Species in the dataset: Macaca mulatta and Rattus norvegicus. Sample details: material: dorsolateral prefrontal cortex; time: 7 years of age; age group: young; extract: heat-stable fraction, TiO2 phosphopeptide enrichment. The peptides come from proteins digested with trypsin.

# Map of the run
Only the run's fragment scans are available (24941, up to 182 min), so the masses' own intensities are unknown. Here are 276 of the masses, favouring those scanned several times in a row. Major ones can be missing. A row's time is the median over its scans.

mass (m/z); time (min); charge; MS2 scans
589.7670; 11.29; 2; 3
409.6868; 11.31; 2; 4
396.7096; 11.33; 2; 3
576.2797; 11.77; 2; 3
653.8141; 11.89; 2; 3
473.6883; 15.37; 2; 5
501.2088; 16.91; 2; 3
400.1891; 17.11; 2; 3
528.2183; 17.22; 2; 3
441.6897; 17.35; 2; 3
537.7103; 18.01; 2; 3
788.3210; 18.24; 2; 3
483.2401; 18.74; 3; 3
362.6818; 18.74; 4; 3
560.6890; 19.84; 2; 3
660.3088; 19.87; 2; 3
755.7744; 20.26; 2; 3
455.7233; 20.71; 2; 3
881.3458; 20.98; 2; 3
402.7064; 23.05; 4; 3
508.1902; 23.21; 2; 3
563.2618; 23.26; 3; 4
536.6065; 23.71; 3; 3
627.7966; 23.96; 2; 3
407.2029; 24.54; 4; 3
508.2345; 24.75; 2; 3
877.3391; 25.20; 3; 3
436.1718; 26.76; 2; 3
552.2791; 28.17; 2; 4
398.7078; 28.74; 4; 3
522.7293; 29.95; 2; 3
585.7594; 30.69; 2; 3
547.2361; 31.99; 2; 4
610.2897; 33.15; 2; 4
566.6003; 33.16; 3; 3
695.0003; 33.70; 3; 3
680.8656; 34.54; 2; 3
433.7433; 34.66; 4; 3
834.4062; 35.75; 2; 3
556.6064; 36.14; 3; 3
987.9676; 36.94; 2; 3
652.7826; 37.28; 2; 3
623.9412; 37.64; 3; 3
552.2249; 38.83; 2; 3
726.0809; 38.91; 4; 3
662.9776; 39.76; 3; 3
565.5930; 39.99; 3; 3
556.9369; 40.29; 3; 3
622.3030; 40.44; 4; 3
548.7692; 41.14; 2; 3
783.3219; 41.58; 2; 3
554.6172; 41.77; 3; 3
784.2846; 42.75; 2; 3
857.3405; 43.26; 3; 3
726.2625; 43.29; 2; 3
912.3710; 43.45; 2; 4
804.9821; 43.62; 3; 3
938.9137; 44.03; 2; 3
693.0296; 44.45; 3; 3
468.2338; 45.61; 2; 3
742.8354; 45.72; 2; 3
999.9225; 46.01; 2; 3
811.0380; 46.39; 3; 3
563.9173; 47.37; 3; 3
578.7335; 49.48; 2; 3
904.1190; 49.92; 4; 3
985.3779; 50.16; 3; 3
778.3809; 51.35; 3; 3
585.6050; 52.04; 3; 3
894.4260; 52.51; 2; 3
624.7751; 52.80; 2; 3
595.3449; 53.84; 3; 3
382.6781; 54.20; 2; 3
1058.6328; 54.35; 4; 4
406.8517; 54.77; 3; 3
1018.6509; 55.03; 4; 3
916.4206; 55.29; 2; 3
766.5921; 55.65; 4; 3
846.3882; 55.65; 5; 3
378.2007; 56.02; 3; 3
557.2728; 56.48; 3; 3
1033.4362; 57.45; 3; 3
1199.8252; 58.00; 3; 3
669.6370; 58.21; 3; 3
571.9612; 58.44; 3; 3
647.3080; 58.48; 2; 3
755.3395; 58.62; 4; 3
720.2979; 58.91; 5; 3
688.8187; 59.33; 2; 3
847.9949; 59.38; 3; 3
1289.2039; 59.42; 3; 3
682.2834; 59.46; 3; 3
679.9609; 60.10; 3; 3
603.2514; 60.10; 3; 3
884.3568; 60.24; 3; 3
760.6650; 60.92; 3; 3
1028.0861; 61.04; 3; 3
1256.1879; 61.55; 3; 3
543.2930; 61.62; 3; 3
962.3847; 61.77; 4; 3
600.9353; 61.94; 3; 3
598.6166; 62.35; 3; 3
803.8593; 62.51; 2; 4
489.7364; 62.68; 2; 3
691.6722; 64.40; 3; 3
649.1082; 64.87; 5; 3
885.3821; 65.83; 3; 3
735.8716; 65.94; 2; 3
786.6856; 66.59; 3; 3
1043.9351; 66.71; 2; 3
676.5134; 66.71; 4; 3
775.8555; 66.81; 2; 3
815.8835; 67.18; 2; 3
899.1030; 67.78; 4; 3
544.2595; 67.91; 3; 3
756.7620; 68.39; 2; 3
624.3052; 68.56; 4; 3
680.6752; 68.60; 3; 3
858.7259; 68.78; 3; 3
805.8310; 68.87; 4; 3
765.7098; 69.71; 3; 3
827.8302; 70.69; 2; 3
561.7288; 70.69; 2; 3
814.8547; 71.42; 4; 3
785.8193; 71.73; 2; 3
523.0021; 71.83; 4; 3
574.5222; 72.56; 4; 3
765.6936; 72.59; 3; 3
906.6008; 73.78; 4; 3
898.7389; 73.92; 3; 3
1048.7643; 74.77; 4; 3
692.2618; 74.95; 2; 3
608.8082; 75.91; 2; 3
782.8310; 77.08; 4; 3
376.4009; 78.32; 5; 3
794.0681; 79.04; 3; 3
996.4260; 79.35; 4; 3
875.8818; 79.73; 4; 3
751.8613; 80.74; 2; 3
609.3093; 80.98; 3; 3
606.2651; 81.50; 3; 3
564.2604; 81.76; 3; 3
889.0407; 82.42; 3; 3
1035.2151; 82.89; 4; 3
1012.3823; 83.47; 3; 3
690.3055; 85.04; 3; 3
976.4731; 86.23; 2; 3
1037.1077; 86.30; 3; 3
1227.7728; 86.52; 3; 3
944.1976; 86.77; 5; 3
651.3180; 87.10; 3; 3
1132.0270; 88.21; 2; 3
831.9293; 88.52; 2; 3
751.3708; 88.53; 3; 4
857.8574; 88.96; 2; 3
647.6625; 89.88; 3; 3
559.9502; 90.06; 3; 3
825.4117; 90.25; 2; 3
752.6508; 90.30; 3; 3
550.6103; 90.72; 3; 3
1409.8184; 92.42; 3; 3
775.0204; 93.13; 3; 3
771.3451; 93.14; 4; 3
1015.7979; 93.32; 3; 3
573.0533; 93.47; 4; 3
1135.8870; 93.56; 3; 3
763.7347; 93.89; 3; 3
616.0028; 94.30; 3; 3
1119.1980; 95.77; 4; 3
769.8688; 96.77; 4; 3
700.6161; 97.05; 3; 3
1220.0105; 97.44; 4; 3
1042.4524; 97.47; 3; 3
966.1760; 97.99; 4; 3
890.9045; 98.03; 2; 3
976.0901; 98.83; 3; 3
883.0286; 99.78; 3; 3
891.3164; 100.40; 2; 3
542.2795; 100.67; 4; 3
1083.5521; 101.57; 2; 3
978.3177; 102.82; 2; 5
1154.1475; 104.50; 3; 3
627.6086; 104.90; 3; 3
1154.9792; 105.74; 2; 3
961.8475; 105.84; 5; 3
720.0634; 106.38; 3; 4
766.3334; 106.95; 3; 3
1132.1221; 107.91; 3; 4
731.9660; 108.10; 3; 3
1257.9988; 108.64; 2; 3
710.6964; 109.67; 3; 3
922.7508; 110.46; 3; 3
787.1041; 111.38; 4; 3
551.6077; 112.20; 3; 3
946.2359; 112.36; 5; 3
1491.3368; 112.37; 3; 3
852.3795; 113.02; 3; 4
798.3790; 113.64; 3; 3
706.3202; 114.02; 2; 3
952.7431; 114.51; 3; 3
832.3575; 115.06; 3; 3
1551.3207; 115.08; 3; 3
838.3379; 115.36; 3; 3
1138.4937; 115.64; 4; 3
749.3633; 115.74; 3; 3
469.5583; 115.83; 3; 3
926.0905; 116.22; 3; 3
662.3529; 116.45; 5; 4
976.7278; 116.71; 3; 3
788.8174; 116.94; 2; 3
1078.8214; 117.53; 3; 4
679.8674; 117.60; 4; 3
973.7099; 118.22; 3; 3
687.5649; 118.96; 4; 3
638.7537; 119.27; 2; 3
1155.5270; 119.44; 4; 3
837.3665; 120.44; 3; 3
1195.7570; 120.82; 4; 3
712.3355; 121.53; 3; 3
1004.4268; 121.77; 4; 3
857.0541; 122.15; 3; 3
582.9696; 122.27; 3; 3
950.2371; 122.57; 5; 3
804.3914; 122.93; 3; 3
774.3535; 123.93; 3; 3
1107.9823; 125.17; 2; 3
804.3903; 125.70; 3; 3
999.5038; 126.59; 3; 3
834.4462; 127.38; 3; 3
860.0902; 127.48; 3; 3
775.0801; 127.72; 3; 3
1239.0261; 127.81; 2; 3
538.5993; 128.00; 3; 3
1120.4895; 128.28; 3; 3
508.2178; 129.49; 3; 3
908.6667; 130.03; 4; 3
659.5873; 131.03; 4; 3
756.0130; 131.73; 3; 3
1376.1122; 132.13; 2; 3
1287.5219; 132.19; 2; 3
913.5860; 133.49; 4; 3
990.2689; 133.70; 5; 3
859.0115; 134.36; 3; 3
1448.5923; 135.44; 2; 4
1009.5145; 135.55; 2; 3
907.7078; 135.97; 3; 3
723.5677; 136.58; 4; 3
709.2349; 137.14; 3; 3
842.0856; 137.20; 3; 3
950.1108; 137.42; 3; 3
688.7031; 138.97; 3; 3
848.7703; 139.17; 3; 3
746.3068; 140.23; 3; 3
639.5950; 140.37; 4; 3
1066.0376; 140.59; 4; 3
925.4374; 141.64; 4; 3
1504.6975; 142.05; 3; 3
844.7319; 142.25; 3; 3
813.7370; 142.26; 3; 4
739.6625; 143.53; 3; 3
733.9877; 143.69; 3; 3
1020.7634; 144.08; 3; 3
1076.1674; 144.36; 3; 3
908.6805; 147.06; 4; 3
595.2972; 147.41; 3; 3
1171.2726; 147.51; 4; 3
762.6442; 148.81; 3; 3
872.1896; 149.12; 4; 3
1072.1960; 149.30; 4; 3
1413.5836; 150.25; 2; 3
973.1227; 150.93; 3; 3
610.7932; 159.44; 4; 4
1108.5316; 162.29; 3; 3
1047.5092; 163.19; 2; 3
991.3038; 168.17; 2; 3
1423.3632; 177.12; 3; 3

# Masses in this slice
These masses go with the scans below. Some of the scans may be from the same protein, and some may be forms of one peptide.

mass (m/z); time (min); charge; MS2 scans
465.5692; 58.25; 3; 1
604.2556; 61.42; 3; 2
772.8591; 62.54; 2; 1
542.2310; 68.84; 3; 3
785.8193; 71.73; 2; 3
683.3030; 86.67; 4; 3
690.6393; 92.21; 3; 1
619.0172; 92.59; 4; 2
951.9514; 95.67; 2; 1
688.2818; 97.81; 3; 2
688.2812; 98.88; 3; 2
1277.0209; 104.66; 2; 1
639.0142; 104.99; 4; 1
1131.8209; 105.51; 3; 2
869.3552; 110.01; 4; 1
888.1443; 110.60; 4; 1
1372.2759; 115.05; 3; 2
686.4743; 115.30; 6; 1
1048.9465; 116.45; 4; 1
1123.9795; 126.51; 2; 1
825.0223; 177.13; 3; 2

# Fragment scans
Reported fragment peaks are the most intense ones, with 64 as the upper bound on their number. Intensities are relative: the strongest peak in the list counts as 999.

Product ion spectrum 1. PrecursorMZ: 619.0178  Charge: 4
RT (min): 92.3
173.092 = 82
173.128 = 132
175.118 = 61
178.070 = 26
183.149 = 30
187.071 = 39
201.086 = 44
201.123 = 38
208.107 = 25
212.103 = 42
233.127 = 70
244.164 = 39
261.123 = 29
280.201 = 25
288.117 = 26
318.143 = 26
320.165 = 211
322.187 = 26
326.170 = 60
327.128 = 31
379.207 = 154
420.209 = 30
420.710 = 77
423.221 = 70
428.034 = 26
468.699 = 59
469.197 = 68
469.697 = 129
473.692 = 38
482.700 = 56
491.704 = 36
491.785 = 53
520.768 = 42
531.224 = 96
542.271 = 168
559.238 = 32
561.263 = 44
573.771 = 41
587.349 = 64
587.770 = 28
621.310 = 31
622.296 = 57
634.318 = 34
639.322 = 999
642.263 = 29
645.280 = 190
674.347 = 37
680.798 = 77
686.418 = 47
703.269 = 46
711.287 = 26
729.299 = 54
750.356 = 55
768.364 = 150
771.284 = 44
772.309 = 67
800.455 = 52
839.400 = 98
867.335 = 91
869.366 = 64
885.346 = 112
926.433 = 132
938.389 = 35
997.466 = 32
Labelled peaks:
| m/z | ion |
|---|---|
| 175.118 | y1 |
| 322.187 | y2 |
| 379.207 | y3 |
| 542.271 | y4 |
| 639.322 | y5 |
| 320.165 | y5 2+ |
| 768.364 | y6 |
| 839.400 | y7 |
| 420.209 | y7 2+ |
| 926.433 | y8 |
| 997.466 | y9 |
| 173.092 | b2 |
| 642.263 | b6 |
| 729.299 | b7 |
| 703.269 | b13 2+ |
| 622.296 | y5-NH3 |
| 750.356 | y6-H2O |
| 711.287 | b7-H2O |
| 885.346 | b9-H3PO4 |
| 491.704 | b10-H3PO4 2+ |
| 187.071 | int DA |
| 201.086 | int AE |
| 233.127 | int PY-CO |
| 261.123 | int PY |
| 288.117 | int SAE |
| 318.143 | int PYG |
| 326.170 | int PID |
| 423.221 | int PPID |
What it could be: {"TAAC[+57.0215]HTSSS[+79.9663]PPIDAASAEPYGFR": 0.70, "TAAC[+57.0215]HTSS[+79.9663]SPPIDAASAEPYGFR": 0.25}

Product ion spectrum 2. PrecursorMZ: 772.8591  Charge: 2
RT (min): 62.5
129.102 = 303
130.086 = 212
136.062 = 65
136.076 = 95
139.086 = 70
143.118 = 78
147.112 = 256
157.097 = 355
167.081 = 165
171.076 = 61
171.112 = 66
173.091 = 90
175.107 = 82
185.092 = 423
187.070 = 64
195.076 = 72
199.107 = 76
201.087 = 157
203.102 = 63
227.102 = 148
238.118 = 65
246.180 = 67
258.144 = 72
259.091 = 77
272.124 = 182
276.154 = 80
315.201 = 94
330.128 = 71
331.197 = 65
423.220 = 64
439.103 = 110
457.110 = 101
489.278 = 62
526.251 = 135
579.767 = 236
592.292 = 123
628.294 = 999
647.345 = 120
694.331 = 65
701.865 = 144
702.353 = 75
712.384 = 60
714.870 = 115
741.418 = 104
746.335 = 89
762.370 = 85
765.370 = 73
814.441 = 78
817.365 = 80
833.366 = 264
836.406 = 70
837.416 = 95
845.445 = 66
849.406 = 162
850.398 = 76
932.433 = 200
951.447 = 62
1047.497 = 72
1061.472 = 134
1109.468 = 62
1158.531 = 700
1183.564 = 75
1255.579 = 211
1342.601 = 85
Labelled peaks:
| m/z | ion |
|---|---|
| 147.112 | y1 |
| 276.154 | y2 |
| 526.251 | y4 |
| 746.335 | y6 |
| 833.366 | y7 |
| 932.433 | y8 |
| 1061.472 | y9 |
| 1158.531 | y10 |
| 579.767 | y10 2+ |
| 1255.579 | y11 |
| 628.294 | y11 2+ |
| 1342.601 | y12 |
| 203.102 | b2 |
| 129.102 | y1-H2O |
| 130.086 | y1-NH3 |
| 258.144 | y2-H2O |
| 185.092 | b2-H2O |
| 272.124 | b3-H2O |
| 694.331 | b7-H2O |
| 175.107 | a2 |
| 199.107 | int PE-CO |
| 227.102 | int PE |
| 423.220 | int PPEV |
| 136.076 | imm(Y) |
What it could be: {"TTSPPEVSGYSYEK": 0.99}

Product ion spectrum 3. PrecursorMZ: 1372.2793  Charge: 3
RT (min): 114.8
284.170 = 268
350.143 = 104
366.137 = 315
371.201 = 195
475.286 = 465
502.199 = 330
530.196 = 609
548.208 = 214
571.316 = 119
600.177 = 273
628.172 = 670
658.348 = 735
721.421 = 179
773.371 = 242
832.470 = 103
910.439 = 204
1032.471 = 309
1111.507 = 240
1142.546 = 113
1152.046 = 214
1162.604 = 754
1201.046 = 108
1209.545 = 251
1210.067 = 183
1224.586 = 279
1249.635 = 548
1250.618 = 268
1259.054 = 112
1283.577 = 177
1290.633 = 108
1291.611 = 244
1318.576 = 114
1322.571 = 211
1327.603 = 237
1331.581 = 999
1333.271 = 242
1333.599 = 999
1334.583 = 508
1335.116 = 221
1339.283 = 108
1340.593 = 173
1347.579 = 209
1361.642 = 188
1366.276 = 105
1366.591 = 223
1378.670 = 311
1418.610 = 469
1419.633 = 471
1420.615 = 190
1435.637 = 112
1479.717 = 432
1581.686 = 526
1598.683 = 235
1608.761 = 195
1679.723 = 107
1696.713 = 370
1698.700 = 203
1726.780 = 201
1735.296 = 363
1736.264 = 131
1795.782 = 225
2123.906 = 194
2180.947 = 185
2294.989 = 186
Labelled peaks:
| m/z | ion |
|---|---|
| 284.170 | y2 |
| 371.201 | y3 |
| 571.316 | y5 |
| 658.348 | y6 |
| 773.371 | y7 |
| 1032.471 | y9 |
| 1331.581 | y12 |
| 1418.610 | y13 |
| 1581.686 | y14 |
| 1696.713 | y15 |
| 1795.782 | y16 |
| 1435.637 | y26-NH3 2+ |
| 628.172 | b5-NH3 |
| 1322.571 | b13-NH3 |
| 1378.670 | b14-H3PO4 |
| 350.143 | int PDH |
What it could be: {"QS[+79.9663]PDHPTVGAGVLHITENGPTEVDYSPSDMQDSSLSHK selected as M+2": 0.75, "QSPDHPT[+79.9663]VGAGVLHITENGPTEVDYSPSDMQDSSLSHK selected as M+2": 0.15}

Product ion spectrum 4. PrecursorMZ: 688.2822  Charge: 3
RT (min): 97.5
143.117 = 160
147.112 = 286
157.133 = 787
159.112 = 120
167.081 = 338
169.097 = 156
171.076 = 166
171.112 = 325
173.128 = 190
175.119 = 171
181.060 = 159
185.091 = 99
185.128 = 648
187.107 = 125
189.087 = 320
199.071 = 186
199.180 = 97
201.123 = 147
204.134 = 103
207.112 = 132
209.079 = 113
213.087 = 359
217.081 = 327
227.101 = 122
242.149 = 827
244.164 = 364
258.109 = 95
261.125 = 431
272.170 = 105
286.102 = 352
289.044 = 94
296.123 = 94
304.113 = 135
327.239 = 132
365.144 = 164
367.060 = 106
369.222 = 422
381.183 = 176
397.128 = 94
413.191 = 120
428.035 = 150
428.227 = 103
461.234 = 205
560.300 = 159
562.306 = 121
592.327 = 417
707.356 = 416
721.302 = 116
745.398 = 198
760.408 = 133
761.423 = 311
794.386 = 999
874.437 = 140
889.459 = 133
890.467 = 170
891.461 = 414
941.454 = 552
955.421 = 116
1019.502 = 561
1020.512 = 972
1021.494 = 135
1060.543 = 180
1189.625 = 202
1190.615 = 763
Labelled peaks:
| m/z | ion |
|---|---|
| 147.112 | y1 |
| 159.112 | y3 2+ |
| 592.327 | y6 |
| 707.356 | y7 |
| 794.386 | y8 |
| 941.454 | y9 |
| 217.081 | b2 |
| 199.071 | b2-H2O |
| 286.102 | b3-H3PO4 |
| 189.087 | a2 |
| 304.113 | int DST |
What it could be: {"ESS[+79.9663]PLYS[+79.9663]PTFSDSTSAVK": 0.55, "ESSPLY[+79.9663]S[+79.9663]PTFSDSTSAVK": 0.20, "ESSPLYS[+79.9663]PT[+79.9663]FSDSTSAVK": 0.10}
Another precursor seems to contribute: ALGLEESLVQEGK, charge 2, m/z 686.87; its peaks: b2 185.128, y2 204.134, b3 242.149, y4 461.234, y5 560.300, y8 889.459

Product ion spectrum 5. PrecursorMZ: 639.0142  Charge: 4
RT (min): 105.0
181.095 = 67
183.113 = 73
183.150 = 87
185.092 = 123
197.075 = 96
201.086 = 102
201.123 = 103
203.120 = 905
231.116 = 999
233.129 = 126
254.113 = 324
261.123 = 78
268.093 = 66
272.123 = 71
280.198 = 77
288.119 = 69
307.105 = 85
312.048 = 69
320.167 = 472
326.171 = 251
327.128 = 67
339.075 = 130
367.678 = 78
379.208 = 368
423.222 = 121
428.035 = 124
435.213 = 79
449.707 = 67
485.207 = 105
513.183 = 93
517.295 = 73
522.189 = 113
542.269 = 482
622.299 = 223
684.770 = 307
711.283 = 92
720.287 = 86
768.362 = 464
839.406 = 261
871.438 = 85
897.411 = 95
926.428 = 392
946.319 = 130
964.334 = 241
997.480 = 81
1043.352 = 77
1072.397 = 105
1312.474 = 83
Labelled peaks:
| m/z | ion |
|---|---|
| 379.208 | y3 |
| 542.269 | y4 |
| 320.167 | y5 2+ |
| 768.362 | y6 |
| 839.406 | y7 |
| 926.428 | y8 |
| 997.480 | y9 |
| 622.299 | y5-NH3 |
| 711.283 | b7-H2O |
| 288.119 | int SAE |
| 326.171 | int PID |
| 423.222 | int PPID |
What it could be: {"TAAC[+57.0215]HTSS[+79.9663]S[+79.9663]PPIDAASAEPYGFR": 0.20, "TAAC[+57.0215]HTS[+79.9663]SS[+79.9663]PPIDAASAEPYGFR": 0.20, "T[+79.9663]AAC[+57.0215]HTSSS[+79.9663]PPIDAASAEPYGFR": 0.20, "TAAC[+57.0215]HT[+79.9663]SSS[+79.9663]PPIDAASAEPYGFR": 0.10}

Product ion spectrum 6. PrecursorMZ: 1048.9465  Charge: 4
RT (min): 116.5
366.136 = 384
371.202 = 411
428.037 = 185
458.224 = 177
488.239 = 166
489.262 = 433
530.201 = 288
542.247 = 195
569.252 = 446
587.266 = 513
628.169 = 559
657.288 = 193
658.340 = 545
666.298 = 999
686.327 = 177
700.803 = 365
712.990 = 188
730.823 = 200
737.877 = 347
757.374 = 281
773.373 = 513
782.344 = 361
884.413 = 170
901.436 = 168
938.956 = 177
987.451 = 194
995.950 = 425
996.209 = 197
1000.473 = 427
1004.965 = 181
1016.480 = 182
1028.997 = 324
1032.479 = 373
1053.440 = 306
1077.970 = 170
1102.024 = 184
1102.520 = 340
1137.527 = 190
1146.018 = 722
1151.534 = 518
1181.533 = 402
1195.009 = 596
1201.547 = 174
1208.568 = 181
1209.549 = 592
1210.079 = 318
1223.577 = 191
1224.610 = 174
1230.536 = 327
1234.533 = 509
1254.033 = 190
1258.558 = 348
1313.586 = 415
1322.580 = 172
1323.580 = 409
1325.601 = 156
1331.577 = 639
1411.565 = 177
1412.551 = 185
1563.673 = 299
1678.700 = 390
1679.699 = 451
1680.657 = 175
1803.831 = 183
Labelled peaks:
| m/z | ion |
|---|---|
| 371.202 | y3 |
| 658.340 | y6 |
| 773.373 | y7 |
| 901.436 | y8 |
| 1032.479 | y9 |
| 1234.533 | y11 |
| 1331.577 | y12 |
| 666.298 | y12 2+ |
| 1053.440 | y18 2+ |
| 995.950 | b19 2+ |
| 884.413 | y8-NH3 |
| 1313.586 | y12-H2O |
| 657.288 | y12-H2O 2+ |
| 700.803 | y13-H3PO4 2+ |
| 1563.673 | y14-H3PO4 |
| 782.344 | y14-H3PO4 2+ |
| 1678.700 | y15-H3PO4 |
| 628.169 | b5-NH3 |
| 1322.580 | b13-NH3 |
| 987.451 | b19-NH3 2+ |
| 458.224 | int ITEN |
| 542.247 | int PTEVD |
| 1679.699 | y15-H3PO4 isotope |
What it could be: {"QS[+79.9663]PDHPTVGAGVLHITENGPTEVDYS[+79.9663]PSDMQDSSLSHK": 0.80, "QSPDHPT[+79.9663]VGAGVLHITENGPTEVDYS[+79.9663]PSDMQDSSLSHK": 0.05}

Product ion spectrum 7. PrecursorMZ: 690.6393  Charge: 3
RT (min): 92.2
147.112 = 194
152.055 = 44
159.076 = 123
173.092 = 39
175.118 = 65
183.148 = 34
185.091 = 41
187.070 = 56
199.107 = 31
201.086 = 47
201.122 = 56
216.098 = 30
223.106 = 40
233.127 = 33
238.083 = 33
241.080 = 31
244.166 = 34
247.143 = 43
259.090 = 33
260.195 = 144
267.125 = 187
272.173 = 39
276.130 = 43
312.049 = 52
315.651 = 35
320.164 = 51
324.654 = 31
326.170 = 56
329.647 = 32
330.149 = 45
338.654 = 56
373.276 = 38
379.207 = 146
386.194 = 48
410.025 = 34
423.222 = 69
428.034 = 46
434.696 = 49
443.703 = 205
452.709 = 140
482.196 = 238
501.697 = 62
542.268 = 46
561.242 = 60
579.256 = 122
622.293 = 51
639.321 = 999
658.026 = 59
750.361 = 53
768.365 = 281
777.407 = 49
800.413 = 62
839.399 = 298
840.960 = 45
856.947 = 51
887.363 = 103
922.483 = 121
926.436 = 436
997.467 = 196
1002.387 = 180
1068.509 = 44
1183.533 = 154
Labelled peaks:
| m/z | ion |
|---|---|
| 175.118 | y1 |
| 379.207 | y3 |
| 542.268 | y4 |
| 639.321 | y5 |
| 320.164 | y5 2+ |
| 768.365 | y6 |
| 839.399 | y7 |
| 926.436 | y8 |
| 997.467 | y9 |
| 1068.509 | y10 |
| 1183.533 | y11 |
| 887.363 | b8 |
| 1002.387 | b9 |
| 501.697 | b9 2+ |
| 622.293 | y5-NH3 |
| 482.196 | b5-H3PO4 |
| 338.654 | b7-H3PO4 2+ |
| 452.709 | b9-H3PO4 2+ |
| 159.076 | int AS |
| 173.092 | int AE-CO |
| 187.070 | int DA |
| 201.086 | int AE |
| 326.170 | int PID |
| 423.222 | int PPID |
What it could be: {"HTSSS[+79.9663]PPIDAASAEPYGFR": 0.70, "HTSS[+79.9663]SPPIDAASAEPYGFR": 0.15, "HTS[+79.9663]SSPPIDAASAEPYGFR": 0.10, "HT[+79.9663]SSSPPIDAASAEPYGFR": 0.05}

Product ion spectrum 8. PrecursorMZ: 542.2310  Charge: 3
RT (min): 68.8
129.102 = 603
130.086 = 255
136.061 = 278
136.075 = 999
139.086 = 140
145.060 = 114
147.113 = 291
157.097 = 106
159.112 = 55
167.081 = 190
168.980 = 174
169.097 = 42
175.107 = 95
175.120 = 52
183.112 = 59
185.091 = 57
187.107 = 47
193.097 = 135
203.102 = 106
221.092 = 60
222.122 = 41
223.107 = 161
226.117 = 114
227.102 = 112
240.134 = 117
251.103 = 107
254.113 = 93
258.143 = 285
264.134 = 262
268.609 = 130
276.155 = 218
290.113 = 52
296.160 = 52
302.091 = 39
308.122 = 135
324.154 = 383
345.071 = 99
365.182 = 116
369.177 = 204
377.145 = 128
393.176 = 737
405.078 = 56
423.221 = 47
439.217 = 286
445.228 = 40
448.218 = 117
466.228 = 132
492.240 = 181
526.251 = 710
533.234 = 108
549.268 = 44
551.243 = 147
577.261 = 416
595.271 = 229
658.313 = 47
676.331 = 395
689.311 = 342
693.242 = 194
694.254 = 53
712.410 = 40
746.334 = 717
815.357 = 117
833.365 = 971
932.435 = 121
Against scan 2, the neutral mass is about 79.97 Da heavier. Recurring here: that scan's b2, y1, y2, y4, y6, y7 and y8.
Labelled peaks:
| m/z | ion |
|---|---|
| 147.113 | y1 |
| 276.155 | y2 |
| 439.217 | y3 |
| 526.251 | y4 |
| 689.311 | y5 |
| 746.334 | y6 |
| 833.365 | y7 |
| 932.435 | y8 |
| 203.102 | b2 |
| 693.242 | b6 |
| 129.102 | y1-H2O |
| 130.086 | y1-NH3 |
| 258.143 | y2-H2O |
| 815.357 | y7-H2O |
| 185.091 | b2-H2O |
| 369.177 | b4-H3PO4 |
| 466.228 | b5-H3PO4 |
| 595.271 | b6-H3PO4 |
| 175.107 | a2 |
| 145.060 | int SG |
| 159.112 | int VS-CO |
| 169.097 | int VS-H2O |
| 187.107 | int VS |
| 193.097 | int GY-CO |
| 221.092 | int GY |
| 223.107 | int YS-CO |
| 227.102 | int PE |
| 251.103 | int YS |
| 290.113 | int SGY-H2O |
| 308.122 | int SGY |
| 324.154 | int PPE |
| 423.221 | int PPEV |
| 136.075 | imm(Y) |
What it could be: {"TTS[+79.9663]PPEVSGYSYEK": 0.90}

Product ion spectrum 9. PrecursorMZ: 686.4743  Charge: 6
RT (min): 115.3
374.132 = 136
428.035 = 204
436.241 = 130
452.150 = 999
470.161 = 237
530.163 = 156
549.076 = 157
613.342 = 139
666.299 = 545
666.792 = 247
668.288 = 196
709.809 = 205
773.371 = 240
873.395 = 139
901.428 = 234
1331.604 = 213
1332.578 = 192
Labelled peaks:
| m/z | ion |
|---|---|
| 773.371 | y7 |
| 901.428 | y8 |
| 1331.604 | y12 |
| 666.299 | y12 2+ |
| 709.809 | y13 2+ |
What it could be: {"QS[+79.9663]PDHPTVGAGVLHITEN[+0.9840]GPTEVDYSPSDMQDSSLSHK": 0.25, "QS[+79.9663]PDHPTVGAGVLHITENGPTEVDYSPSDMQDSSLSHK selected as M+1": 0.15}

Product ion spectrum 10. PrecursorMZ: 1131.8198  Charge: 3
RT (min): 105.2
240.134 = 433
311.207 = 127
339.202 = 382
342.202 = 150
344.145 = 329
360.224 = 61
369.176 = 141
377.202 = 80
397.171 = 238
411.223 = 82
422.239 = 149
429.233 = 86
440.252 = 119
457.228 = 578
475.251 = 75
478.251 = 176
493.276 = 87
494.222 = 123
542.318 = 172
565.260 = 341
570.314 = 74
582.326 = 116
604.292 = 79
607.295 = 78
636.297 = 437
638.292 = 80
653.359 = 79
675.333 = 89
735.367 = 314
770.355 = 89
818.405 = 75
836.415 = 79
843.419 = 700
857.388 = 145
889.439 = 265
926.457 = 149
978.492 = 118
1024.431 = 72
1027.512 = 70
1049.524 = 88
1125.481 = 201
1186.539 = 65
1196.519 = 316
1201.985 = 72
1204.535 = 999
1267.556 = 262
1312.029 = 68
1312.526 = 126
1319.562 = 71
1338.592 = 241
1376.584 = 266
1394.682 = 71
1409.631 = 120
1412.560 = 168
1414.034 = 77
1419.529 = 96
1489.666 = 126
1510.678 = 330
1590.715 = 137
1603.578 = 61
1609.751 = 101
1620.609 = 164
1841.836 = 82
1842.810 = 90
Labelled peaks:
| m/z | ion |
|---|---|
| 377.202 | y3 |
| 478.251 | y4 |
| 607.295 | y5 |
| 770.355 | y6 |
| 857.388 | y7 |
| 1204.535 | y10 |
| 1319.562 | y11 |
| 1376.584 | y12 |
| 1489.666 | y13 |
| 1590.715 | y14 |
| 1201.985 | y22 2+ |
| 1312.029 | y24 2+ |
| 1412.560 | y26 2+ |
| 342.202 | b3 |
| 457.228 | b4 |
| 570.314 | b5 |
| 429.233 | a4 |
| 542.318 | a5 |
| 344.145 | int LDD |
| 1312.526 | y24 2+ isotope |
What it could be: {"LLDDISNGYDDSEDGGHTLGDPSYSYETTEK": 0.99}

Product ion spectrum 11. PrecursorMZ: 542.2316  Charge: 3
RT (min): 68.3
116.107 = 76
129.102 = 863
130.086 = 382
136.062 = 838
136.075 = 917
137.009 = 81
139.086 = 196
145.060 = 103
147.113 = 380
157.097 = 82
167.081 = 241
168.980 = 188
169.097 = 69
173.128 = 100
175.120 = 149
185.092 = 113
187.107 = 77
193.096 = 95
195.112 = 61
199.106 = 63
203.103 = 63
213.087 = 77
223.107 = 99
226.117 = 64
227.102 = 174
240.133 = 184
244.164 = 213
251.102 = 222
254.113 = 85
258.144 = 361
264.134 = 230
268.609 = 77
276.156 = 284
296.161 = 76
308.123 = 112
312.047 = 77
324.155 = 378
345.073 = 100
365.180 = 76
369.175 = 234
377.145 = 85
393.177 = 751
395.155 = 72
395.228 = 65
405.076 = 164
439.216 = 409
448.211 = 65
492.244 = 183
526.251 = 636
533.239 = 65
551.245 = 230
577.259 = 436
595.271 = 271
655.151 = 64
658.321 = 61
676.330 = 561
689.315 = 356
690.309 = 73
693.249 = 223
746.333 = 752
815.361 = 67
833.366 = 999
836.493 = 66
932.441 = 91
Same precursor as scan 8. Recurring here: that scan's y1, y2, y3, y4, y5, y6, y7 and y8.
Labelled peaks:
| m/z | ion |
|---|---|
| 147.113 | y1 |
| 276.156 | y2 |
| 439.216 | y3 |
| 526.251 | y4 |
| 689.315 | y5 |
| 746.333 | y6 |
| 833.366 | y7 |
| 932.441 | y8 |
| 203.103 | b2 |
| 693.249 | b6 |
| 129.102 | y1-H2O |
| 130.086 | y1-NH3 |
| 258.144 | y2-H2O |
| 815.361 | y7-H2O |
| 185.092 | b2-H2O |
| 369.175 | b4-H3PO4 |
| 595.271 | b6-H3PO4 |
| 145.060 | int SG |
| 169.097 | int VS-H2O |
| 187.107 | int VS |
| 195.112 | int PP |
| 199.106 | int PE-CO |
| 223.107 | int YS-CO |
| 227.102 | int PE |
| 251.102 | int YS |
| 308.123 | int SGY |
| 324.155 | int PPE |
| 395.155 | int SGYS |
| 136.075 | imm(Y) |
What it could be: {"TTS[+79.9663]PPEVSGYSYEK": 0.85, "T[+79.9663]TSPPEVSGYSYEK": 0.05, "TT[+79.9663]SPPEVSGYSYEK": 0.05}

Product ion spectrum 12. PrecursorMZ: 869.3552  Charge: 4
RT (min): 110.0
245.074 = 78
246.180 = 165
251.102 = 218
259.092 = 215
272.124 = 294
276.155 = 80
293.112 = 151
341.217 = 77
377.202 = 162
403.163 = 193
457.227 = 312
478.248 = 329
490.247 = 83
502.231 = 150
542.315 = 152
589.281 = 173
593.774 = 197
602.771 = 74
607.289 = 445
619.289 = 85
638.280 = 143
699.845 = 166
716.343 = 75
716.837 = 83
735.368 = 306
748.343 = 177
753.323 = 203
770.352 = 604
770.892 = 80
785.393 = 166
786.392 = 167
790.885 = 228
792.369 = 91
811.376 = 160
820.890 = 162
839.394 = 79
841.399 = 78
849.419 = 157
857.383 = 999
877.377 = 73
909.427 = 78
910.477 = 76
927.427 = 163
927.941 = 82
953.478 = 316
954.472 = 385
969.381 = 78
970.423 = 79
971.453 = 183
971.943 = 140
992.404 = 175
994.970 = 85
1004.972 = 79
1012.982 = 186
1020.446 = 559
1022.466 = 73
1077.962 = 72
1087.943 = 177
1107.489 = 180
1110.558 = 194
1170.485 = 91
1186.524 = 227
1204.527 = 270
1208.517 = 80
Labelled peaks:
| m/z | ion |
|---|---|
| 276.155 | y2 |
| 377.202 | y3 |
| 478.248 | y4 |
| 607.289 | y5 |
| 770.352 | y6 |
| 857.383 | y7 |
| 1020.446 | y8 |
| 1107.489 | y9 |
| 1204.527 | y10 |
| 602.771 | y10 2+ |
| 457.227 | b4 |
| 589.281 | y5-H2O |
| 753.323 | y6-NH3 |
| 1186.524 | y10-H2O |
| 1077.962 | y20-H3PO4 2+ |
| 811.376 | b8-NH3 |
| 245.074 | int ED |
| 251.102 | int SY |
| 293.112 | int YE |
What it could be: {"LLDDISNGYDDS[+79.9663]EDGGHTLGDPSYSYETTEK selected as M+1": 0.35, "LLDDIS[+79.9663]N[+0.9840]GYDDSEDGGHTLGDPSYSYETTEK": 0.25, "LLDDISNGYDDSEDGGHT[+79.9663]LGDPSYSYETTEK selected as M+1": 0.25}

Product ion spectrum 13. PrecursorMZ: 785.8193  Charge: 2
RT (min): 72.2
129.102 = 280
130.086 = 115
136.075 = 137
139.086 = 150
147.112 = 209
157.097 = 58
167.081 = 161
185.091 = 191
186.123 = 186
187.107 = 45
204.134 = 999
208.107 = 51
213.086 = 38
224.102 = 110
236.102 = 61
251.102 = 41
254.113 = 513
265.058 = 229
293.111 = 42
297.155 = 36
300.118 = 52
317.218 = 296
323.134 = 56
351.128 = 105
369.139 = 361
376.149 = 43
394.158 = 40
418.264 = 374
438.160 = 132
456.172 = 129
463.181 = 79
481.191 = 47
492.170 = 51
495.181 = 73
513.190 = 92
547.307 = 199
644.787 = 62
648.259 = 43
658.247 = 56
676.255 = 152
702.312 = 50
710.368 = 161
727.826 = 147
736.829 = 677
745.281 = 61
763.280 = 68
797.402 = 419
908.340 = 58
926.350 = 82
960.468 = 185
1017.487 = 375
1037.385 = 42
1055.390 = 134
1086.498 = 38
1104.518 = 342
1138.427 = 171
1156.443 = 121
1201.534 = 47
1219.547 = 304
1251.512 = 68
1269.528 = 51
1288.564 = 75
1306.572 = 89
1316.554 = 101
Labelled peaks:
| m/z | ion |
|---|---|
| 147.112 | y1 |
| 204.134 | y2 |
| 317.218 | y3 |
| 418.264 | y4 |
| 547.307 | y5 |
| 710.368 | y6 |
| 797.402 | y7 |
| 960.468 | y8 |
| 1017.487 | y9 |
| 1104.518 | y10 |
| 1219.547 | y11 |
| 1306.572 | y12 |
| 702.312 | y13 2+ |
| 265.058 | b2 |
| 129.102 | y1-H2O |
| 130.086 | y1-NH3 |
| 186.123 | y2-H2O |
| 187.107 | y2-NH3 |
| 1086.498 | y10-H2O |
| 1201.534 | y11-H2O |
| 1288.564 | y12-H2O |
| 644.787 | y12-H2O 2+ |
| 167.081 | b2-H3PO4 |
| 254.113 | b3-H3PO4 |
| 369.139 | b4-H3PO4 |
| 456.172 | b5-H3PO4 |
| 513.190 | b6-H3PO4 |
| 676.255 | b7-H3PO4 |
| 763.280 | b8-H3PO4 |
| 926.350 | b9-H3PO4 |
| 1055.390 | b10-H3PO4 |
| 1156.443 | b11-H3PO4 |
| 1269.528 | b12-H3PO4 |
| 736.829 | precursor-H3PO4 2+ |
| 157.097 | int PS-CO |
| 185.091 | int PS |
| 251.102 | int YS |
| 293.111 | int YE |
| 300.118 | int PSD |
| 376.149 | int YET-H2O |
| 394.158 | int YET |
| 481.191 | int SYET |
| 136.075 | imm(Y) |
What it could be: {"S[+79.9663]PSDSGYSYETIGK": 0.95}

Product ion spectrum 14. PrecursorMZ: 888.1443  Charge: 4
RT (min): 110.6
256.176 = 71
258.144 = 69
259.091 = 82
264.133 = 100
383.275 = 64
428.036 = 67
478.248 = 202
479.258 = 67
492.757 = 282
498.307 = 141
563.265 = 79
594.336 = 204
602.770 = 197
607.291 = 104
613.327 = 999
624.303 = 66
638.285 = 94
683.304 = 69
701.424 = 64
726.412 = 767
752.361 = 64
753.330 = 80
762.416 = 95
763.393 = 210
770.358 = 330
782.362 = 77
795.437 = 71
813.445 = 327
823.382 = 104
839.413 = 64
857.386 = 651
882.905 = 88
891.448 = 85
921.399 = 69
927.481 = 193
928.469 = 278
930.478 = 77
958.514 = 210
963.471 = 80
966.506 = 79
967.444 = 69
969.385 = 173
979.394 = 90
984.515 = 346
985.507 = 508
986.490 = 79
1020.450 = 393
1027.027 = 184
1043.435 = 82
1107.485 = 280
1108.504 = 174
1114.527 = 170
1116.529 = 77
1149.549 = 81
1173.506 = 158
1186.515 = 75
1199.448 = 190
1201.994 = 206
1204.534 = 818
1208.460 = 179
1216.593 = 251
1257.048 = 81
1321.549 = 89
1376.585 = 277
Against scan 10, this peptide measures about 156.11 Da heavier. Recurring here: scan 10's y4, y5, y6, y7, y10, y12 and y22 2+. Moved by the same mass: scan 10's b3 to 498.307 (b4 here), b4 to 613.327 (b5 here), b5 to 726.412 (b6 here).
Labelled peaks:
| m/z | ion |
|---|---|
| 478.248 | y4 |
| 607.291 | y5 |
| 770.358 | y6 |
| 857.386 | y7 |
| 1020.450 | y8 |
| 1107.485 | y9 |
| 1204.534 | y10 |
| 602.770 | y10 2+ |
| 1376.585 | y12 |
| 1043.435 | y19 2+ |
| 1201.994 | y22 2+ |
| 383.275 | b3 |
| 498.307 | b4 |
| 613.327 | b5 |
| 726.412 | b6 |
| 813.445 | b7 |
| 927.481 | b8 |
| 984.515 | b9 |
| 492.757 | b9 2+ |
| 1173.506 | b22 2+ |
| 258.144 | y2-H2O |
| 753.330 | y6-NH3 |
| 1186.515 | y10-H2O |
| 795.437 | b7-H2O |
| 966.506 | b9-H2O |
What it could be: {"RLLDDISNGYDDSEDGGHTLGDPSYSYETTEK": 0.99}

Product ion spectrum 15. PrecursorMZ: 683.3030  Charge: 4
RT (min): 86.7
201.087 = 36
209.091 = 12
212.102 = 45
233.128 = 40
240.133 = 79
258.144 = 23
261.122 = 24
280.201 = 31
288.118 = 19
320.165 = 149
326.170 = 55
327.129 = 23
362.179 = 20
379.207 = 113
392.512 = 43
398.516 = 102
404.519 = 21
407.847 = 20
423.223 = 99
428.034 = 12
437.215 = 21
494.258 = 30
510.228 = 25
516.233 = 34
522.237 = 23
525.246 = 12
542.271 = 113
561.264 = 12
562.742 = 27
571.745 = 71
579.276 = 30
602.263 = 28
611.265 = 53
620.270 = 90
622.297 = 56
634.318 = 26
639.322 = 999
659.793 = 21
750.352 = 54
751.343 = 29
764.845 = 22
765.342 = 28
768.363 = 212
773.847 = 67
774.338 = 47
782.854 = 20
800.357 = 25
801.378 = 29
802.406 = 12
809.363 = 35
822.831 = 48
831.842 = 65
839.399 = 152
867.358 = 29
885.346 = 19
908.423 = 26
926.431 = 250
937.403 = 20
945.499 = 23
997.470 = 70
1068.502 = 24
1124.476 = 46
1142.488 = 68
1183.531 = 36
Labelled peaks:
| m/z | ion |
|---|---|
| 379.207 | y3 |
| 542.271 | y4 |
| 639.322 | y5 |
| 320.165 | y5 2+ |
| 768.363 | y6 |
| 839.399 | y7 |
| 926.431 | y8 |
| 997.470 | y9 |
| 1068.502 | y10 |
| 1183.531 | y11 |
| 258.144 | b2 |
| 831.842 | b15 2+ |
| 867.358 | b16 2+ |
| 362.179 | y3-NH3 |
| 525.246 | y4-NH3 |
| 622.297 | y5-NH3 |
| 750.352 | y6-H2O |
| 751.343 | y6-NH3 |
| 908.423 | y8-H2O |
| 240.133 | b2-H2O |
| 1142.488 | b11-H3PO4 |
| 571.745 | b11-H3PO4 2+ |
| 620.270 | b12-H3PO4 2+ |
| 782.854 | b15-H3PO4 2+ |
| 822.831 | b15-H2O 2+ |
| 201.087 | int AE |
| 233.128 | int PY-CO |
| 261.122 | int PY |
| 288.118 | int SAE |
| 326.170 | int PID |
| 423.223 | int PPID |
| 494.258 | int PPIDA |
What it could be: {"EKTAAC[+57.0215]HTSSS[+79.9663]PPIDAASAEPYGFR": 0.50, "EKTAAC[+57.0215]HTSS[+79.9663]SPPIDAASAEPYGFR": 0.15, "EKTAAC[+57.0215]HTS[+79.9663]SSPPIDAASAEPYGFR": 0.15, "EKT[+79.9663]AAC[+57.0215]HTSSSPPIDAASAEPYGFR": 0.10}

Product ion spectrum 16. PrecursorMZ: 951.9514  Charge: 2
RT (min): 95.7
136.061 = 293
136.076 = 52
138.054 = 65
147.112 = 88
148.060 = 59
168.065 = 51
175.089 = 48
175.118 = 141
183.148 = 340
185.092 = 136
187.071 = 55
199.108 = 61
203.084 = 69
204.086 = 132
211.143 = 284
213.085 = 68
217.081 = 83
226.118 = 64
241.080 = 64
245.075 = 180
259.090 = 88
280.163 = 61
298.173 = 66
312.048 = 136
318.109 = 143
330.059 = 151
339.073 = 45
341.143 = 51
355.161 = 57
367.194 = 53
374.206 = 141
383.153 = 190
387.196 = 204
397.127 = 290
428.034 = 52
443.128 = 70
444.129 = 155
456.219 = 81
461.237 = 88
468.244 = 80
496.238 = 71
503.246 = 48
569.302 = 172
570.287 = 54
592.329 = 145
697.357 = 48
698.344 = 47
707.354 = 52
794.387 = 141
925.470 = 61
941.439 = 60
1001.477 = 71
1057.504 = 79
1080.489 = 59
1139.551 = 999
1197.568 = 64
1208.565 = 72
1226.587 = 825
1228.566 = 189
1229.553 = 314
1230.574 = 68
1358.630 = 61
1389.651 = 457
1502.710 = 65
Labelled peaks:
| m/z | ion |
|---|---|
| 147.112 | y1 |
| 592.329 | y6 |
| 707.354 | y7 |
| 794.387 | y8 |
| 1139.551 | y11 |
| 570.287 | y11 2+ |
| 1226.587 | y12 |
| 1389.651 | y13 |
| 217.081 | b2 |
| 1208.565 | y12-H2O |
| 383.153 | b4-H2O |
| 496.238 | b5-H2O |
| 280.163 | int SPL-H2O |
| 298.173 | int SPL |
| 374.206 | int PLY |
| 461.237 | int SPLY |
| 136.076 | imm(Y) |
What it could be: {"ESSPLYSPTFSDSTSAVK": 0.99}

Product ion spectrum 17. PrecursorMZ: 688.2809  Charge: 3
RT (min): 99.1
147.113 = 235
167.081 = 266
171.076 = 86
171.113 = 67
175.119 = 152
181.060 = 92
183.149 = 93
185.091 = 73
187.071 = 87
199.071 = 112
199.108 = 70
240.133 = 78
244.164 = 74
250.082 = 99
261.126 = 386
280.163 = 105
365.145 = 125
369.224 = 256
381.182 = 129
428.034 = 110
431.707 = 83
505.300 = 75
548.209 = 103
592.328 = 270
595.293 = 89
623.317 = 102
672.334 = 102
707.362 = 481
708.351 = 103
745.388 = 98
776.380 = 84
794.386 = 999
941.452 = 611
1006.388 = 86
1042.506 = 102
Labelled peaks:
| m/z | ion |
|---|---|
| 147.113 | y1 |
| 505.300 | y5 |
| 592.328 | y6 |
| 707.362 | y7 |
| 794.386 | y8 |
| 941.452 | y9 |
| 1042.506 | y10 |
| 776.380 | y8-H2O |
| 199.071 | b2-H2O |
| 171.113 | int AV |
| 199.108 | int PT |
What it could be: {"ESS[+79.9663]PLYS[+79.9663]PTFSDSTSAVK": 0.45, "ES[+79.9663]S[+79.9663]PLYSPTFSDSTSAVK": 0.15, "ES[+79.9663]SPLYS[+79.9663]PTFSDSTSAVK": 0.15}

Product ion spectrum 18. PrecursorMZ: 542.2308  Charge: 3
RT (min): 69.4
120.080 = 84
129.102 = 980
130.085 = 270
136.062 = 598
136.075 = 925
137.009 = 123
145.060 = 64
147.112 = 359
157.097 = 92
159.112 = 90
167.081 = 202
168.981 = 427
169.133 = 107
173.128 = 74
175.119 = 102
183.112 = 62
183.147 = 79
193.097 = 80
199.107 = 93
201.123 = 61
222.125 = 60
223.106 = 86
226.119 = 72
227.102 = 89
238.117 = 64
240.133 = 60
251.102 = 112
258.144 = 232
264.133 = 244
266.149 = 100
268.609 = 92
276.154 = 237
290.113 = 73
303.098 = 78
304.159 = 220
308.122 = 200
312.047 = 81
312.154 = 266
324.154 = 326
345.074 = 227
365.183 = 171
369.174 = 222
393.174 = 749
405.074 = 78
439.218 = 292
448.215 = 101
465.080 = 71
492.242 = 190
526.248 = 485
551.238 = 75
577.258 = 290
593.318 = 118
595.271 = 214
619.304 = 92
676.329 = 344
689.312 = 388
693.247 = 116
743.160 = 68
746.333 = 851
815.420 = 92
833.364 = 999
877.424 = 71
The same precursor as scan 8. The peaks in common include scan 8's b6, y1, y2, y3, y4, y5, y6 and y7.
Labelled peaks:
| m/z | ion |
|---|---|
| 147.112 | y1 |
| 276.154 | y2 |
| 439.218 | y3 |
| 526.248 | y4 |
| 689.312 | y5 |
| 746.333 | y6 |
| 833.364 | y7 |
| 693.247 | b6 |
| 129.102 | y1-H2O |
| 130.085 | y1-NH3 |
| 258.144 | y2-H2O |
| 369.174 | b4-H3PO4 |
| 595.271 | b6-H3PO4 |
| 145.060 | int SG |
| 199.107 | int PE-CO |
| 223.106 | int YS-CO |
| 227.102 | int PE |
| 251.102 | int YS |
| 290.113 | int SGY-H2O |
| 308.122 | int SGY |
| 324.154 | int PPE |
| 136.075 | imm(Y) |
What it could be: {"TTS[+79.9663]PPEVSGYSYEK": 0.75, "T[+79.9663]TSPPEVSGYSYEK": 0.15, "TT[+79.9663]SPPEVSGYSYEK": 0.10}

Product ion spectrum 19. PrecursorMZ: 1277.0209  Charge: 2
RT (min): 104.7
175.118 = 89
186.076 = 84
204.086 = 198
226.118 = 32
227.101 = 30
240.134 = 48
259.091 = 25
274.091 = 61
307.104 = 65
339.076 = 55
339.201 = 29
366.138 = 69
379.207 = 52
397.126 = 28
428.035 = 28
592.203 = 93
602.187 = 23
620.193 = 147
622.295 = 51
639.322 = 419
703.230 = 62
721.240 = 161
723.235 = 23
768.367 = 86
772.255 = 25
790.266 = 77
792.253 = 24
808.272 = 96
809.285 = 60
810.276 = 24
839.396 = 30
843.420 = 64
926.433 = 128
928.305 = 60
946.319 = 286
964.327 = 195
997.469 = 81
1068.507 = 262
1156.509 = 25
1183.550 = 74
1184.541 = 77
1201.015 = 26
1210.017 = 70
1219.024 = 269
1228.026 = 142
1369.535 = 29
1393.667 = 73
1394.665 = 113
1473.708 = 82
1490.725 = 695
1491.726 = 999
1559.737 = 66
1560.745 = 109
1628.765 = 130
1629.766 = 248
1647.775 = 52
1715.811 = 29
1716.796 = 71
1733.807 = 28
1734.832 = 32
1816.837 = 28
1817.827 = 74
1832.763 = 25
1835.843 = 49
Labelled peaks:
| m/z | ion |
|---|---|
| 175.118 | y1 |
| 379.207 | y3 |
| 639.322 | y5 |
| 768.367 | y6 |
| 839.396 | y7 |
| 926.433 | y8 |
| 997.469 | y9 |
| 1068.507 | y10 |
| 1393.667 | y13 |
| 1490.725 | y14 |
| 622.295 | y5-NH3 |
| 1473.708 | y14-NH3 |
| 1559.737 | y15-H3PO4 |
| 1733.807 | y17-H3PO4 |
| 226.118 | b3-H3PO4 |
| 620.193 | b11-H2O 2+ |
| 1228.026 | precursor-H3PO4 2+ |
| 1394.665 | y13 isotope |
| 1491.726 | y14 isotope |
| 1560.745 | y15-H3PO4 isotope |
What it could be: {"T[+79.9663]AAC[+57.0215]HTSSS[+79.9663]PPIDAASAEPYGFR": 0.70, "TAAC[+57.0215]HT[+79.9663]SSS[+79.9663]PPIDAASAEPYGFR": 0.05}

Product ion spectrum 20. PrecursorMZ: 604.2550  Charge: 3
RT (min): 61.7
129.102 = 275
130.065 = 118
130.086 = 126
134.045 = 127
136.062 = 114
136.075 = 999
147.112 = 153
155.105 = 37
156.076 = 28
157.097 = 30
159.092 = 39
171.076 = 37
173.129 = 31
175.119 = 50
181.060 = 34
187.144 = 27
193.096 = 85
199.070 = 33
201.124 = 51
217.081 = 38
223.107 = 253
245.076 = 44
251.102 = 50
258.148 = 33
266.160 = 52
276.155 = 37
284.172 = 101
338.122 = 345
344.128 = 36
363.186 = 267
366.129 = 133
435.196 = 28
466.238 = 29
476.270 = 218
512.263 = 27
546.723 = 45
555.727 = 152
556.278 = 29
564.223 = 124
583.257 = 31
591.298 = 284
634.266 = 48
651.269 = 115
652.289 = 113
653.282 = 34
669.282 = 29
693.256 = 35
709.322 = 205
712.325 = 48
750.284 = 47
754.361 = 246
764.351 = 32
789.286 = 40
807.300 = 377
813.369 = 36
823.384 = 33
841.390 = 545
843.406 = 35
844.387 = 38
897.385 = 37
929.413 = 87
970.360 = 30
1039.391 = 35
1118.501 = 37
Labelled peaks:
| m/z | ion |
|---|---|
| 147.112 | y1 |
| 276.155 | y2 |
| 363.186 | y3 |
| 476.270 | y4 |
| 591.298 | y5 |
| 754.361 | y6 |
| 841.390 | y7 |
| 1118.501 | y10 |
| 338.122 | b2 |
| 564.223 | b4 |
| 693.256 | b5 |
| 750.284 | b6 |
| 807.300 | b7 |
| 970.360 | b8 |
| 129.102 | y1-H2O |
| 130.086 | y1-NH3 |
| 258.148 | y2-H2O |
| 823.384 | y7-H2O |
| 466.238 | b4-H3PO4 |
| 709.322 | b7-H3PO4 |
| 789.286 | b7-H2O |
| 1039.391 | b9-H2O |
| 173.129 | int IS-CO |
| 199.070 | int SE-H2O |
| 201.124 | int IS |
| 217.081 | int SE |
| 223.107 | int YS-CO |
| 251.102 | int YS |
| 366.129 | int SYD |
| 136.075 | imm(Y) |
What it could be: {"RT[+79.9663]PEEGGYSYDISEK": 0.99}

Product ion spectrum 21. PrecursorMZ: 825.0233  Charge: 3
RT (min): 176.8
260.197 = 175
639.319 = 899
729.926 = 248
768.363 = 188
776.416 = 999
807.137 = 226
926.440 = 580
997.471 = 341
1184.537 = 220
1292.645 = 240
Labelled peaks:
| m/z | ion |
|---|---|
| 639.319 | y5 |
| 768.363 | y6 |
| 926.440 | y8 |
| 997.471 | y9 |
What it could be: {"TAAC[+57.0215]HTSSS[+79.9663]PPIDAASAEPYGFR": 0.35, "TAAC[+57.0215]HTSS[+79.9663]SPPIDAASAEPYGFR": 0.10, "TAAC[+57.0215]HTS[+79.9663]SSPPIDAASAEPYGFR": 0.05}

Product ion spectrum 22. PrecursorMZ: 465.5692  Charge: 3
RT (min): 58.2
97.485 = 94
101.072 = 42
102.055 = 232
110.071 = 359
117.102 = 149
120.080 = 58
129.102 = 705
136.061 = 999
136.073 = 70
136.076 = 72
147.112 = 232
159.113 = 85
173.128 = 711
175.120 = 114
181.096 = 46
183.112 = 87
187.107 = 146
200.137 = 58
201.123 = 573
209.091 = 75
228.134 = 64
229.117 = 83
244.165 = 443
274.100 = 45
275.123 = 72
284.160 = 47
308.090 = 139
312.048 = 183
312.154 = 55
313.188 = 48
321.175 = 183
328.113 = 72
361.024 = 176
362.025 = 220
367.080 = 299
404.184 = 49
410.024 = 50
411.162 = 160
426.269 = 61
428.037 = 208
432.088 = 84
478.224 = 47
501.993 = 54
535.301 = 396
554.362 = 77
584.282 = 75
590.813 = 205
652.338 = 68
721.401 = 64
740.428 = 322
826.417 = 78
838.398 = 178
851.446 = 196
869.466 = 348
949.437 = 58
Labelled peaks:
| m/z | ion |
|---|---|
| 147.112 | y1 |
| 244.165 | y2 |
| 411.162 | y3 |
| 652.338 | y5 |
| 838.398 | y7 |
| 584.282 | y10 2+ |
| 228.134 | b2 |
| 129.102 | y1-H2O |
| 313.188 | y3-H3PO4 |
| 426.269 | y4-H3PO4 |
| 554.362 | y5-H3PO4 |
| 740.428 | y7-H3PO4 |
| 869.466 | y8-H3PO4 |
| 949.437 | y8-H2O |
| 535.301 | y10-H3PO4 2+ |
| 200.137 | a2 |
| 101.072 | imm(Q) |
| 102.055 | imm(E) |
What it could be: {"VQSLEGEKLS[+79.9663]PK": 0.99}

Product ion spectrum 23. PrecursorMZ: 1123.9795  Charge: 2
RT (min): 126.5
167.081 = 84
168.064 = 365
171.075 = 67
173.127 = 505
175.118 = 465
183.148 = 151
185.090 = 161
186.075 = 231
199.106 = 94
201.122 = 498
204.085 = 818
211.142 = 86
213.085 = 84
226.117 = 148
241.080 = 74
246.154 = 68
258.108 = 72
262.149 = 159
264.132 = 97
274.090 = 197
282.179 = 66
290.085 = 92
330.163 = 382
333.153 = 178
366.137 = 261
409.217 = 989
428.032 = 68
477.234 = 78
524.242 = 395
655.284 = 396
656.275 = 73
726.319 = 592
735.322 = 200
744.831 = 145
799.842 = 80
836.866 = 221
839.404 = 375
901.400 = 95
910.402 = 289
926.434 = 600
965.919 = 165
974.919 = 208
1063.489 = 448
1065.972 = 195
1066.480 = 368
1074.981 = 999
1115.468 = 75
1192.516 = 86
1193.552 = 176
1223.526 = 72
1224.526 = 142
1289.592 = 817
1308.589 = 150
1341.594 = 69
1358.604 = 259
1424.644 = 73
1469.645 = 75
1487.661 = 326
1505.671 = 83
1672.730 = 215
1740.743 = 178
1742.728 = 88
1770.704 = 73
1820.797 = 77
Labelled peaks:
| m/z | ion |
|---|---|
| 175.118 | y1 |
| 262.149 | y2 |
| 409.217 | y3 |
| 524.242 | y4 |
| 655.284 | y5 |
| 726.319 | y6 |
| 839.404 | y7 |
| 926.434 | y8 |
| 1063.489 | y9 |
| 1289.592 | y11 |
| 1770.704 | y15 |
| 201.122 | b2 |
| 330.163 | b3 |
| 477.234 | b4 |
| 1358.604 | y12-H3PO4 |
| 1487.661 | y13-H3PO4 |
| 1672.730 | y15-H3PO4 |
| 836.866 | y15-H3PO4 2+ |
| 910.402 | y16-H3PO4 2+ |
| 974.919 | y17-H3PO4 2+ |
| 1223.526 | b11-H3PO4 |
| 1740.743 | b16-H3PO4 |
| 173.127 | a2 |
| 1074.981 | precursor-H3PO4 2+ |
| 258.108 | int QE |
| 333.153 | int FGQ |
What it could be: {"SIEFGQES[+79.9663]PEHSLAMDFSR": 0.99}

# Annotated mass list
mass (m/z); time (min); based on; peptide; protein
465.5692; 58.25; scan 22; VQSLEGEKLS[+79.9663]PK; Microtubule-associated protein 1B (G7MU92)
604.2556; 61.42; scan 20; RT[+79.9663]PEEGGYSYDISEK; Microtubule-associated protein 1B (G7MU92)
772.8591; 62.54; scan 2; TTSPPEVSGYSYEK; Microtubule-associated protein 1B (G7MU92)
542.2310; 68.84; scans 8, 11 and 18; TTS[+79.9663]PPEVSGYSYEK; Microtubule-associated protein 1B (G7MU92)
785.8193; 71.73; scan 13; S[+79.9663]PSDSGYSYETIGK; Microtubule-associated protein 1B (G7MU92)
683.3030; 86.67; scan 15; EKTAAC[+57.0215]HTSSS[+79.9663]PPIDAASAEPYGFR (site uncertain); Microtubule-associated protein 1B (G7MU92)
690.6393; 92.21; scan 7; HTSSS[+79.9663]PPIDAASAEPYGFR (site uncertain); Microtubule-associated protein 1B (G7MU92)
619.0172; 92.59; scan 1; TAAC[+57.0215]HTSSS[+79.9663]PPIDAASAEPYGFR (site uncertain); Microtubule-associated protein 1B (G7MU92)
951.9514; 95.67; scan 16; ESSPLYSPTFSDSTSAVK; Microtubule-associated protein 1B (G7MU92)
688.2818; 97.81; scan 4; ESS[+79.9663]PLYS[+79.9663]PTFSDSTSAVK (site uncertain); Microtubule-associated protein 1B (G7MU92)
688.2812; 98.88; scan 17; ESS[+79.9663]PLYS[+79.9663]PTFSDSTSAVK (only a guess); Microtubule-associated protein 1B (G7MU92), if the peptide is right
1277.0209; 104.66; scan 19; T[+79.9663]AAC[+57.0215]HTSSS[+79.9663]PPIDAASAEPYGFR (uncertain); Microtubule-associated protein 1B (G7MU92), if the peptide is right
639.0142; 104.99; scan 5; TAAC[+57.0215]HTSS[+79.9663]S[+79.9663]PPIDAASAEPYGFR (only a guess); Microtubule-associated protein 1B (G7MU92), if the peptide is right
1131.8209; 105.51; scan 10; LLDDISNGYDDSEDGGHTLGDPSYSYETTEK; Microtubule-associated protein 1B (G7MU92)
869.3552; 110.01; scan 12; LLDDISNGYDDS[+79.9663]EDGGHTLGDPSYSYETTEK selected as M+1 (modification uncertain); Microtubule-associated protein 1B (G7MU92)
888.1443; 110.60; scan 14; RLLDDISNGYDDSEDGGHTLGDPSYSYETTEK; Microtubule-associated protein 1B (G7MU92)
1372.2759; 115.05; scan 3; QS[+79.9663]PDHPTVGAGVLHITENGPTEVDYSPSDMQDSSLSHK selected as M+2 (site uncertain); Microtubule-associated protein 1B (G7MU92)
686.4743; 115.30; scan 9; QS[+79.9663]PDHPTVGAGVLHITEN[+0.9840]GPTEVDYSPSDMQDSSLSHK (only a guess); Microtubule-associated protein 1B (G7MU92), if the peptide is right
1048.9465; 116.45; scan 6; QS[+79.9663]PDHPTVGAGVLHITENGPTEVDYS[+79.9663]PSDMQDSSLSHK (site uncertain); Microtubule-associated protein 1B (G7MU92)
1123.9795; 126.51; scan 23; SIEFGQES[+79.9663]PEHSLAMDFSR; Microtubule-associated protein 1B (G7MU92)
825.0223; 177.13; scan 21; TAAC[+57.0215]HTSSS[+79.9663]PPIDAASAEPYGFR (only a guess); Microtubule-associated protein 1B (G7MU92), if the peptide is right

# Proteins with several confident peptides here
- Scans 1, 2, 3, 4, 6, 7, 8, 10, 11, 12, 13, 14, 15, 16, 18, 20, 22 and 23: 12 peptides of Microtubule-associated protein 1B (EGK_16567, G7MU92). These scans cover residues 1646-1702, 1770-1781, 1791-1833, 1915-1928, 1948-1976 and 1982-2013 of its 2468 residues. Scans 5, 9, 17, 19 and 21 may belong here too.